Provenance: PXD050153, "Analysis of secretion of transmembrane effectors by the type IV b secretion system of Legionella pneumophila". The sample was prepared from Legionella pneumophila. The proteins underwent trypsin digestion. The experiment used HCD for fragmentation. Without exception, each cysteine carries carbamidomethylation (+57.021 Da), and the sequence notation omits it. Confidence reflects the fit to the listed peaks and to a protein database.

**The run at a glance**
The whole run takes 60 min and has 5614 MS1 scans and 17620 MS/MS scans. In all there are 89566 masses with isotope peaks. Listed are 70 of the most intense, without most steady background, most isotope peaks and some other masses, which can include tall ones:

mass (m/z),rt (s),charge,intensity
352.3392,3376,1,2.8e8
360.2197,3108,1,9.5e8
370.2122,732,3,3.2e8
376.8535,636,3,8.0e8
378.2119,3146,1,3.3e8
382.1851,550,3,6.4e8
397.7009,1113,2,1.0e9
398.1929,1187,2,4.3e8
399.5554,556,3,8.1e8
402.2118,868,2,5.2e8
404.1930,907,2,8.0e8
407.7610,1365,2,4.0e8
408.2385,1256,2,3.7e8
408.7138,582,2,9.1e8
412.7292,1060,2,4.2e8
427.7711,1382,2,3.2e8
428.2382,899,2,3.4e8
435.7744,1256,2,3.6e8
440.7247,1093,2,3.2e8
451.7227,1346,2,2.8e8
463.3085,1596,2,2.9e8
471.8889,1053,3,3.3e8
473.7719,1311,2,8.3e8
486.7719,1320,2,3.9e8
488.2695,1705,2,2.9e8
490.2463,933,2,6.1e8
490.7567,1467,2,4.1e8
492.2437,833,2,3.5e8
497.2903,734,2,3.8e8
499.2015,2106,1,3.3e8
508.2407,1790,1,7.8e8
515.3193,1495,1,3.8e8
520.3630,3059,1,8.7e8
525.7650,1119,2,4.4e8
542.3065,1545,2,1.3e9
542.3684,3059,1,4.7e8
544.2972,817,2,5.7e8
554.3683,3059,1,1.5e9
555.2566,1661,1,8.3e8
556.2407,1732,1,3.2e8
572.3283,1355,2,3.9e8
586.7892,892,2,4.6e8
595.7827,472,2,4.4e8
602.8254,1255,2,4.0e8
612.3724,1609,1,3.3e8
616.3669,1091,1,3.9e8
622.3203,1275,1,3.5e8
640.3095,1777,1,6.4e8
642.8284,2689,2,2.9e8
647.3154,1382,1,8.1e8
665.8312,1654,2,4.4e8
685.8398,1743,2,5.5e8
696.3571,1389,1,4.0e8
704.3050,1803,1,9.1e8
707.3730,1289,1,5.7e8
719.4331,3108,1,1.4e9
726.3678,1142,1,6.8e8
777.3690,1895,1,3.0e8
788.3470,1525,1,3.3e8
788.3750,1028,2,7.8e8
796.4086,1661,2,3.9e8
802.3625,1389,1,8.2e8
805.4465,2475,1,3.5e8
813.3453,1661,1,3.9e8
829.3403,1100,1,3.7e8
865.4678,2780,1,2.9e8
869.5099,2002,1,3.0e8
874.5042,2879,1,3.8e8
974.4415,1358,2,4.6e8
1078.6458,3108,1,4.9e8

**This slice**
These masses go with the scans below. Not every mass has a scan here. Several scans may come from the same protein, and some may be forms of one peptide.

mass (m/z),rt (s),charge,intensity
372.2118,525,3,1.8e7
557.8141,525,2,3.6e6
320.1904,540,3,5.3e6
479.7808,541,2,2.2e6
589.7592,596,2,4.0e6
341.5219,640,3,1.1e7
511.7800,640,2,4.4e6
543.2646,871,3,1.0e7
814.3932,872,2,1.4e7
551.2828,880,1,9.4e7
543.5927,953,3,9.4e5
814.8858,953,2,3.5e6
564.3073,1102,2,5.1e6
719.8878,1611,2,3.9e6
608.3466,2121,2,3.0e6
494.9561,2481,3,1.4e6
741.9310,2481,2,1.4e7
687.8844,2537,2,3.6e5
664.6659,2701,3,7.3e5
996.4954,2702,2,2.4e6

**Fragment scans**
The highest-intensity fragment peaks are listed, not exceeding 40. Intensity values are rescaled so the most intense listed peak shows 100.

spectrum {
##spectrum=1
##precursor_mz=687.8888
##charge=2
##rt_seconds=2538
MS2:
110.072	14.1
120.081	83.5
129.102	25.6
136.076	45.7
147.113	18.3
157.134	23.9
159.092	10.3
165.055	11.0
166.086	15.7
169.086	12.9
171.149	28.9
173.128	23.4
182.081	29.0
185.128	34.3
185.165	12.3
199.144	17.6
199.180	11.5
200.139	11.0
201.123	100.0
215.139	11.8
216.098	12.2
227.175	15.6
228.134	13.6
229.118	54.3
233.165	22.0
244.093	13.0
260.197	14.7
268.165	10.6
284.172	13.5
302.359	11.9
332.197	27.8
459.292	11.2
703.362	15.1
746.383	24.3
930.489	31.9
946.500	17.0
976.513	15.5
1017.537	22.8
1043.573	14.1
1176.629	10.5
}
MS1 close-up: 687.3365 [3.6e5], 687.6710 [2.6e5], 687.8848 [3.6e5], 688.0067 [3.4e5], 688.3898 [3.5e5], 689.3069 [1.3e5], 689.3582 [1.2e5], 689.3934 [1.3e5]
Marked peaks:
y1-H2O: 129.102
y1: 147.113
a2: 171.149
b2: 199.144
y2: 260.197
b3-H2O: 268.165
y4: 459.292
y9: 976.513
y11: 1176.629
Peptide call: VVSLADM[+15.9949]LAQAIK
Assignment confidence: 0.85

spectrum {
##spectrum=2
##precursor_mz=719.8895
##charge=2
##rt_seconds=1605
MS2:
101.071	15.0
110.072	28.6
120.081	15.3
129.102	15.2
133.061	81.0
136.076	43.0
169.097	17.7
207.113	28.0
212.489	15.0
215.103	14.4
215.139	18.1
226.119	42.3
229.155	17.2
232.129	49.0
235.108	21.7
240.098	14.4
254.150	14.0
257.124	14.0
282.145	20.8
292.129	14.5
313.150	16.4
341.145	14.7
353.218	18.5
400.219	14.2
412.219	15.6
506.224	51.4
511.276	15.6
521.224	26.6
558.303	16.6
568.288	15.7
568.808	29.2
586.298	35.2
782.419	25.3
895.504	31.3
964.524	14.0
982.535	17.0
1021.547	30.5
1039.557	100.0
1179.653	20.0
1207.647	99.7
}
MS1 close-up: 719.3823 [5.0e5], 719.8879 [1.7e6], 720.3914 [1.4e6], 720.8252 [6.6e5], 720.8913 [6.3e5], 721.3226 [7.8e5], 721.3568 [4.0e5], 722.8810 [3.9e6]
Marked peaks:
imm(H): 110.072
y1: 133.061
imm(Y): 136.076
PA internal: 169.097
a2: 207.113
y2-NH3: 215.103
IT internal: 215.139
GPA internal: 226.119
y2: 232.129
b2: 235.108
SGPA internal: 313.150
y4: 400.219
b10-H2O 2+: 511.276
a5: 558.303
b5-H2O: 568.288
b11 2+: 568.808
b5: 586.298
b7: 782.419
b8: 895.504
b9-H2O: 964.524
b9: 982.535
b10-H2O: 1021.547
b10: 1039.557
a12: 1179.653
b12: 1207.647
Peptide call: AYITHPVLSGPAVN
Assignment confidence: 0.99

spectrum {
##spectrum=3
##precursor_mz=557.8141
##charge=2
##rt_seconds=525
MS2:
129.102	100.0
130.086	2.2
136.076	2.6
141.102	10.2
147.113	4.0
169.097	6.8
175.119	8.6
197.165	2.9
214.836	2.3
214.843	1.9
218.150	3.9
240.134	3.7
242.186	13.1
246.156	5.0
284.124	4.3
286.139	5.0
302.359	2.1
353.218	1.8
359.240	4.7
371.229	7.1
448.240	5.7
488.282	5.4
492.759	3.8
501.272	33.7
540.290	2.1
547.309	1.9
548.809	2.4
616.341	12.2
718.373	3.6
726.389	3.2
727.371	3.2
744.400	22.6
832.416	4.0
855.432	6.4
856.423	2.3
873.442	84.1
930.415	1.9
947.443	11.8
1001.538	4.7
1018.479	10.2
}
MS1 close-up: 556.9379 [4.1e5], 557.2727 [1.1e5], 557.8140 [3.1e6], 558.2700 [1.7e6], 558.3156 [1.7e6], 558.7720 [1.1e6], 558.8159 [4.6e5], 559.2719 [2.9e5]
Marked peaks:
y1: 175.119
b2: 242.186
y2: 246.156
b3-H2O: 353.218
y3: 359.240
b3: 371.229
y4: 488.282
y8-NH3 2+: 492.759
y8 2+: 501.272
parent-H2O 2+: 548.809
y5: 616.341
y6-H2O: 726.389
y6-NH3: 727.371
y6: 744.400
y7-H2O: 855.432
y7-NH3: 856.423
y7: 873.442
y8: 1001.538
Peptide call: IKEQQEIAR
Assignment confidence: 0.99

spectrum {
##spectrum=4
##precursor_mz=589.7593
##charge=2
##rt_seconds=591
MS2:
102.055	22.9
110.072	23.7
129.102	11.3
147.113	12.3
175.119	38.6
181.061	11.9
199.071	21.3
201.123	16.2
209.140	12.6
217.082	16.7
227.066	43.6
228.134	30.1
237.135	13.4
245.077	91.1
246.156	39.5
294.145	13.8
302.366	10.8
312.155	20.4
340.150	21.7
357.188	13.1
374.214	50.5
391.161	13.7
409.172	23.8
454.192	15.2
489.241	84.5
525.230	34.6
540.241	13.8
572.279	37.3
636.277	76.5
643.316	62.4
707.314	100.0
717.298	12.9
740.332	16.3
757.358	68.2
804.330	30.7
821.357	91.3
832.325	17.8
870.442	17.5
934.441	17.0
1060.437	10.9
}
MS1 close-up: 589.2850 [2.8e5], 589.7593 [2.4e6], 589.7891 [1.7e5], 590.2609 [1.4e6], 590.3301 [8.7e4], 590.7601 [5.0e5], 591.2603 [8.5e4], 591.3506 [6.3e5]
Marked peaks:
a1: 102.055
y1: 175.119
a2: 217.082
b2-H2O: 227.066
LN internal: 228.134
b2: 245.077
y2: 246.156
b3-H2O: 340.150
y3-NH3: 357.188
y3: 374.214
b4-H2O: 454.192
y4: 489.241
y5-CH4SO: 572.279
y5: 636.277
y6-CH4SO: 643.316
y6: 707.314
y7-CH4SO: 757.358
y7-NH3: 804.330
y7: 821.357
y8-CH4SO: 870.442
y8: 934.441
Peptide call: EDLNAM[+15.9949]DQAR
Assignment confidence: 0.99

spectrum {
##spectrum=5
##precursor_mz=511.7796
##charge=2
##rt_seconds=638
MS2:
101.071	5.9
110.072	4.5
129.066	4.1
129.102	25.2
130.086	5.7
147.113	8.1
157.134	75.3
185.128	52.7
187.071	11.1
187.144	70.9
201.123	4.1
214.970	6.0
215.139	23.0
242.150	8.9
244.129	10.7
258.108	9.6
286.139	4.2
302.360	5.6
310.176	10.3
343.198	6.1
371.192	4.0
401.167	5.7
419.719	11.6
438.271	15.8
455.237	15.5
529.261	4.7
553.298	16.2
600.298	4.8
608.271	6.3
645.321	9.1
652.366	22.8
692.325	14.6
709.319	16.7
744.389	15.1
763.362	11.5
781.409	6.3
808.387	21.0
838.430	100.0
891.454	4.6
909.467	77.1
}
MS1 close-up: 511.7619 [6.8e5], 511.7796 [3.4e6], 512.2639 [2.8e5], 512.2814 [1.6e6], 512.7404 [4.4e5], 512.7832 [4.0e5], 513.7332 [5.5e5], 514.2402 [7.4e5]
Marked peaks:
AG-CO internal: 101.071
AG internal: 129.066
y1-H2O: 129.102
y1-NH3: 130.086
y1: 147.113
a2: 157.134
b2: 185.128
GE internal: 187.071
b3: 242.150
DK internal: 244.129
AGE internal: 258.108
GEV internal: 286.139
y2: 310.176
a4: 343.198
b4: 371.192
GEVD internal: 401.167
y7 2+: 419.719
y3: 438.271
y8 2+: 455.237
y4: 553.298
y5: 652.366
y6: 781.409
y7: 838.430
y8-H2O: 891.454
y8: 909.467
Peptide call: IAGEVDKYK
Assignment confidence: 0.99

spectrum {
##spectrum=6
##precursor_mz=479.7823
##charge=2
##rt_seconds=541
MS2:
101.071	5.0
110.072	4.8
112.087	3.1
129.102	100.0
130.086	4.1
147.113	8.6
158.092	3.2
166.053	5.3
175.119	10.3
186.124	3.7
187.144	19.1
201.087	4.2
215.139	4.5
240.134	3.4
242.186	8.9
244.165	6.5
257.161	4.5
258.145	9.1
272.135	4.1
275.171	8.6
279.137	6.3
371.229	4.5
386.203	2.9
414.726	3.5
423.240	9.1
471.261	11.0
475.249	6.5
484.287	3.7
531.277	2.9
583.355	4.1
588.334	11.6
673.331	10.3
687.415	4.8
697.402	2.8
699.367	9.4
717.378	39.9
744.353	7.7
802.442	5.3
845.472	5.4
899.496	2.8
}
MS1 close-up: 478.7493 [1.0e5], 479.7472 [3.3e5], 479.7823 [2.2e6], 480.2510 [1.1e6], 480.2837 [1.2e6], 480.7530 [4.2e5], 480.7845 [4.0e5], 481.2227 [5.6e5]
Marked peaks:
imm(Q): 101.071
y1-H2O: 129.102
y1-NH3: 130.086
y1: 147.113
b2: 242.186
y2-H2O: 257.161
y2-NH3: 258.145
y2: 275.171
b3: 371.229
y3-H2O: 386.203
y7-NH3 2+: 414.726
y7 2+: 423.240
y4: 475.249
y5: 588.334
y6-H2O: 699.367
y6: 717.378
y7: 845.472
Peptide call: LKELAEQK
Assignment confidence: 0.99

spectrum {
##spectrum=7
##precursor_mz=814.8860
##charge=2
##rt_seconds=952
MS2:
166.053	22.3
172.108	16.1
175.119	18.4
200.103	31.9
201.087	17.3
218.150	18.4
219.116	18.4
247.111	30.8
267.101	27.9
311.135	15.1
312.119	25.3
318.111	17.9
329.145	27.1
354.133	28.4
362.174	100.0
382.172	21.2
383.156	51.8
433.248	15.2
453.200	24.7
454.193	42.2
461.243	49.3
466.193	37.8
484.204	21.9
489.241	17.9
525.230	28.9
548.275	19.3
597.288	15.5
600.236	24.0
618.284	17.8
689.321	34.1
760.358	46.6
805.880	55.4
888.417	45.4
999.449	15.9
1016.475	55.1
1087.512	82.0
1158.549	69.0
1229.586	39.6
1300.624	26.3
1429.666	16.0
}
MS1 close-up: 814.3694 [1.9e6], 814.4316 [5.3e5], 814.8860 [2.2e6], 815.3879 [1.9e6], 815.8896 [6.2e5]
Marked peaks:
a2: 172.108
y1: 175.119
b2: 200.103
AE internal: 201.087
b3-H2O: 311.135
b3-NH3: 312.119
b3: 329.145
b4-H2O: 382.172
b4-NH3: 383.156
b5-NH3: 454.193
y4: 489.241
b6-NH3: 525.230
y5: 618.284
y6: 689.321
y7: 760.358
parent-H2O 2+: 805.880
y8: 888.417
y9-NH3: 999.449
y9: 1016.475
y10: 1087.512
y11: 1158.549
y12: 1229.586
y13: 1300.624
y14: 1429.666
Peptide call: QAEAAAAQQAAQ[+0.9840]NAER
Assignment confidence: 0.98

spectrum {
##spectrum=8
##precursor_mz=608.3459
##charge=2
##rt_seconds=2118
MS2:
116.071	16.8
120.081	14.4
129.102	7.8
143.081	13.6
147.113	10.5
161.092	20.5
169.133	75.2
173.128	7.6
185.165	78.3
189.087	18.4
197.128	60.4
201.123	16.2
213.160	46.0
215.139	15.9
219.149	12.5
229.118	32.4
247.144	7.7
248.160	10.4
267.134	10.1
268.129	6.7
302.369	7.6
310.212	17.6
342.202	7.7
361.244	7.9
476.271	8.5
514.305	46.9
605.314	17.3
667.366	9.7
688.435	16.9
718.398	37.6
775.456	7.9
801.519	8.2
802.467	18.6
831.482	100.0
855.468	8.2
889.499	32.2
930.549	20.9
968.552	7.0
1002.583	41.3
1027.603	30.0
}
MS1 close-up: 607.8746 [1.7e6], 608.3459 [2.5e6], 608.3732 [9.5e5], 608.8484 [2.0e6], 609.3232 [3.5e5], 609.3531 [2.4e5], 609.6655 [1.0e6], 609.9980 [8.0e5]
Marked peaks:
y1-H2O: 129.102
y1: 147.113
a2: 161.092
b2: 189.087
y2: 248.160
b3-H2O: 268.129
PVL internal: 310.212
y3: 361.244
y4: 476.271
y9 2+: 514.305
y5: 605.314
PVLLED internal: 667.366
y6: 718.398
y7: 831.482
y8: 930.549
y9: 1027.603
Peptide call: STPVLLEDITK
Assignment confidence: 0.99

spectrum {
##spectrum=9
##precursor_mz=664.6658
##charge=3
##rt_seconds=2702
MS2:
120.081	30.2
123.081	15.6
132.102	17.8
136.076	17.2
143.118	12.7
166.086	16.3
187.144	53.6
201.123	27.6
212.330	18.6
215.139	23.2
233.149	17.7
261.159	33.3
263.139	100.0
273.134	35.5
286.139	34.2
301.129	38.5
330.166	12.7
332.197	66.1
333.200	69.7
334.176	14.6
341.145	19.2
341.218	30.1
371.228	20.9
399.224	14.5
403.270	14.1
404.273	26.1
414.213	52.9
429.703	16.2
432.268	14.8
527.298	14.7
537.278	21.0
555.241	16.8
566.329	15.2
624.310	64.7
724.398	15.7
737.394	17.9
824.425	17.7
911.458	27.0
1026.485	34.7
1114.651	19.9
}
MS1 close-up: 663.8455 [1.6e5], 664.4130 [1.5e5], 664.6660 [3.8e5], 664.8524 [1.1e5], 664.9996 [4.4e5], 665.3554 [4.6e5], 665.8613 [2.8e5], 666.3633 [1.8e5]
Marked peaks:
imm(F): 120.081
a2: 273.134
b2: 301.129
PEN internal: 341.145
b3: 414.213
b4: 527.298
y4: 537.278
PENVD internal: 555.241
y5: 624.310
y6: 737.394
y7: 824.425
y8: 911.458
y9: 1026.485
Peptide call: NWILPENVDSSLSSQFR
Assignment confidence: 0.99

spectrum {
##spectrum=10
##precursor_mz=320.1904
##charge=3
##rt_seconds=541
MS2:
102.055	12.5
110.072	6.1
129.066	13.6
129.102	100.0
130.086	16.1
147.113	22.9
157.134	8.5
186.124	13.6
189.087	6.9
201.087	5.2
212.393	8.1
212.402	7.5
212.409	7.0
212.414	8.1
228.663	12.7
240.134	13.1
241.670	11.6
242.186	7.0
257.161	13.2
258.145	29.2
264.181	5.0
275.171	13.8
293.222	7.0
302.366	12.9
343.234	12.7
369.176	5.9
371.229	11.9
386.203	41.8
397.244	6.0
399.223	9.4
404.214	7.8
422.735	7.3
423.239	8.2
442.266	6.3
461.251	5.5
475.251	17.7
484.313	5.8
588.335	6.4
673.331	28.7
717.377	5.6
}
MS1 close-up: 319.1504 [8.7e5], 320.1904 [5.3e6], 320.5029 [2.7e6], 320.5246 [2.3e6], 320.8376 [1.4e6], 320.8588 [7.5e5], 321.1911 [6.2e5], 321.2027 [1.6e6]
Same neutral mass as scan 6, at another charge and at about the same time. Shared peaks include scan 6's b2, b3, y1, y2, y4, y5, y6 and y7 2+.
Marked peaks:
imm(E): 102.055
y1-H2O: 129.102
y1-NH3: 130.086
y1: 147.113
b2: 242.186
y2-H2O: 257.161
y2-NH3: 258.145
y2: 275.171
a3: 343.234
b3: 371.229
y3-H2O: 386.203
y3: 404.214
y7 2+: 423.239
KELA internal: 442.266
y4: 475.251
b4: 484.313
y5: 588.335
y6: 717.377
Peptide call: LKELAEQK
Assignment confidence: 0.99

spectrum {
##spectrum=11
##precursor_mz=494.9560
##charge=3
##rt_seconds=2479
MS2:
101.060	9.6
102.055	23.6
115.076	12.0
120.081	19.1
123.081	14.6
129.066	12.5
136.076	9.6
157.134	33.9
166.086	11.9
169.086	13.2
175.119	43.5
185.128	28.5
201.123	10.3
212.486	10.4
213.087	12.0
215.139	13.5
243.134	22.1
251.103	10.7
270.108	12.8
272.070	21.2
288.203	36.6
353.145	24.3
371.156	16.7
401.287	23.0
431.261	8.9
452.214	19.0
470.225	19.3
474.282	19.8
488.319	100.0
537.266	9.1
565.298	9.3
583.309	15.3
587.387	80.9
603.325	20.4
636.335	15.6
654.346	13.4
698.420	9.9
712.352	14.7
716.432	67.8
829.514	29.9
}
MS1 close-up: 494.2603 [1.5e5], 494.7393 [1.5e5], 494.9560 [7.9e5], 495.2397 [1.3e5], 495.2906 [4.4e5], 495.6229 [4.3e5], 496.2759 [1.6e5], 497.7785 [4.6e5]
Marked peaks:
imm(E): 102.055
a2: 157.134
y1: 175.119
b2: 185.128
TV internal: 201.123
PD internal: 213.087
LE-CO internal: 215.139
LE internal: 243.134
PDG internal: 270.108
y2: 288.203
PDGT internal: 371.156
y3: 401.287
PDGTV internal: 470.225
y4: 488.319
b6-H2O: 537.266
PDGTVL internal: 583.309
y5: 587.387
b7-H2O: 636.335
b7: 654.346
y6-H2O: 698.420
y6: 716.432
y7: 829.514
Peptide call: LAPDGTVLEVSLIR
Assignment confidence: 0.99

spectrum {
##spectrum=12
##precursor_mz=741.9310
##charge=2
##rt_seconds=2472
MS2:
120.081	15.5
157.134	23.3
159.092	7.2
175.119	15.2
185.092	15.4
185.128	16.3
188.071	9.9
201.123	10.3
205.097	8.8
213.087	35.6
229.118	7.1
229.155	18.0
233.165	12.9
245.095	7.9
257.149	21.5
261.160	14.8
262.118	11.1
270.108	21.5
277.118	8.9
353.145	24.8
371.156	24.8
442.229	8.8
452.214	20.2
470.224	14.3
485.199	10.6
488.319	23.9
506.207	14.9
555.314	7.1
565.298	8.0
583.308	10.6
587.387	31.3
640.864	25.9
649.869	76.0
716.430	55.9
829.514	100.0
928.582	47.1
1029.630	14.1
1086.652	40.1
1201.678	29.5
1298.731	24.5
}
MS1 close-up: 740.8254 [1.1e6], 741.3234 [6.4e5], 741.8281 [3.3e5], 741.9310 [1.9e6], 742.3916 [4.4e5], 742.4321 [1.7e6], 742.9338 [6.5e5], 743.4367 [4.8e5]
Same neutral mass as scan 11, in a different charge state and at about the same time. Recurring here: that scan's b2, y1, y4, y5, y6 and y7.
Marked peaks:
a2: 157.134
y1: 175.119
PD-CO internal: 185.092
b2: 185.128
TV internal: 201.123
PD internal: 213.087
EV internal: 229.118
PDG internal: 270.108
PDGT internal: 371.156
PDGTV internal: 470.224
y4: 488.319
PDGTVL internal: 583.308
y5: 587.387
y12-H2O 2+: 640.864
y12 2+: 649.869
y6: 716.430
y7: 829.514
y8: 928.582
y9: 1029.630
y10: 1086.652
y11: 1201.678
y12: 1298.731
Peptide call: LAPDGTVLEVSLIR
Assignment confidence: 0.99

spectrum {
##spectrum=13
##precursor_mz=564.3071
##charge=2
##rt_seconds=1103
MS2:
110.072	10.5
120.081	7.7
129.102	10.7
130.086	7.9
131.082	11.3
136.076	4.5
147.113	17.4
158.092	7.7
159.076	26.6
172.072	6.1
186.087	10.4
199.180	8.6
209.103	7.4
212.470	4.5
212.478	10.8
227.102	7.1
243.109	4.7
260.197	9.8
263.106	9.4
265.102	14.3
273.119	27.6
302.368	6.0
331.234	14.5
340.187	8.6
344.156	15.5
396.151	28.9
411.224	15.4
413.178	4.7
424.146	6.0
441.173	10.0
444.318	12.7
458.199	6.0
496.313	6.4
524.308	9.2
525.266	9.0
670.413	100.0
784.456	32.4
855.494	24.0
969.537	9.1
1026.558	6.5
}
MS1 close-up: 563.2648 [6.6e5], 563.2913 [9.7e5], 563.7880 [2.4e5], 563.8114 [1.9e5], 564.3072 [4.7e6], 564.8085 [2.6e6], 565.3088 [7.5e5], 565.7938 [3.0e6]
Marked peaks:
y1-H2O: 129.102
y1-NH3: 130.086
a2: 131.082
y1: 147.113
NA-CO internal: 158.092
b2: 159.076
GN internal: 172.072
NA internal: 186.087
PE internal: 227.102
GNA internal: 243.109
y2: 260.197
b3: 273.119
y3: 331.234
PEL internal: 340.187
b4: 344.156
PELA internal: 411.224
b5-NH3: 441.173
y4: 444.318
b5: 458.199
PELAL internal: 524.308
y6: 670.413
y7: 784.456
y8: 855.494
y9: 969.537
y10: 1026.558
Peptide call: TGNANPELALK
Assignment confidence: 0.99

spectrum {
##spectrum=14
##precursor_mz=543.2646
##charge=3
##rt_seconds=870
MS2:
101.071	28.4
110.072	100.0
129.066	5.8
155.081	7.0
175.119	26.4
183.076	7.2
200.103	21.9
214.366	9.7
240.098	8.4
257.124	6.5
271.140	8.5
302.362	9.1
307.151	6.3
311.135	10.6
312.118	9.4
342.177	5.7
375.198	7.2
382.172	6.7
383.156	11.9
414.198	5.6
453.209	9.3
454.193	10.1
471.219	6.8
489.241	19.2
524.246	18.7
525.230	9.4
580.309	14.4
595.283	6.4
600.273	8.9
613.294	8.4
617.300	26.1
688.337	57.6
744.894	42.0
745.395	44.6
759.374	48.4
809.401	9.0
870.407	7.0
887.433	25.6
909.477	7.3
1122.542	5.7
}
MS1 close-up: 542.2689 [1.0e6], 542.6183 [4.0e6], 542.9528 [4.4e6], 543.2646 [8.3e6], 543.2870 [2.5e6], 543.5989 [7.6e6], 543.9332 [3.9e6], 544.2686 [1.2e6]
Relative to scan 7, this peptide measures about 0.99 Da lighter. Recurring here: that scan's b2, y1 and y4. Shifted by that mass: scan 7's y5 to 617.300, y6 to 688.337, y7 to 759.374, y8 to 887.433.
Marked peaks:
a1: 101.071
y1: 175.119
b2-NH3: 183.076
b2: 200.103
QQ internal: 257.124
AAQ internal: 271.140
b3-H2O: 311.135
b3-NH3: 312.118
AAAQ internal: 342.177
y3: 375.198
b4-H2O: 382.172
b4-NH3: 383.156
b5-H2O: 453.209
b5-NH3: 454.193
b5: 471.219
y4: 489.241
b6-H2O: 524.246
b6-NH3: 525.230
b7-H2O: 595.283
y5-NH3: 600.273
b7: 613.294
y5: 617.300
y6: 688.337
y7: 759.374
y8-NH3: 870.407
y8: 887.433
Peptide call: QAEAAAAQQAAQNAER
Assignment confidence: 0.99

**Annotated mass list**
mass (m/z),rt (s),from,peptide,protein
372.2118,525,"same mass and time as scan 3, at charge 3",IKEQQEIAR,tolA
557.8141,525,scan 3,IKEQQEIAR,tolA
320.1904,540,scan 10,LKELAEQK,tolA
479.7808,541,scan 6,LKELAEQK,tolA
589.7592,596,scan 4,EDLNAM[+15.9949]DQAR,Probable chromosome-partitioning protein ParB (A0A378KGY6)
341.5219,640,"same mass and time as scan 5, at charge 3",IAGEVDKYK,tolA
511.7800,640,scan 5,IAGEVDKYK,tolA
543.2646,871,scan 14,QAEAAAAQQAAQNAER,tolA
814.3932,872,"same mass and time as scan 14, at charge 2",QAEAAAAQQAAQNAER,tolA
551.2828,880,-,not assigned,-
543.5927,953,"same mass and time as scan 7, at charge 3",QAEAAAAQQAAQ[+0.9840]NAER,tolA
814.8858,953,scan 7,QAEAAAAQQAAQ[+0.9840]NAER,tolA
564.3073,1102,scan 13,TGNANPELALK,prsA
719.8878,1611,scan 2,AYITHPVLSGPAVN,prsA
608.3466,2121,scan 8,STPVLLEDITK,prsA
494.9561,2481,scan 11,LAPDGTVLEVSLIR,tolA
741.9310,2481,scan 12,LAPDGTVLEVSLIR,tolA
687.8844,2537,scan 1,VVSLADM[+15.9949]LAQAIK,prsA
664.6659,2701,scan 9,NWILPENVDSSLSSQFR,tolA
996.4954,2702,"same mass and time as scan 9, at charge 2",NWILPENVDSSLSSQFR,tolA

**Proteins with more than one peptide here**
- Scans 1, 2, 8 and 13: 4 peptides of Ribose-phosphate pyrophosphokinase (prsA, A0A128SSR2). These scans cover residues 8-18, 148-158, 246-259 and 289-301 of its 315 residues.
- Scans 3, 5, 6, 7, 9, 10, 11, 12 and 14: 6 peptides of TolA colicin import membrane protein (tolA, Q5ZV68). These scans cover residues 104-112, 135-142, 216-231, 235-243, 253-269 and 272-285 of its 332 residues.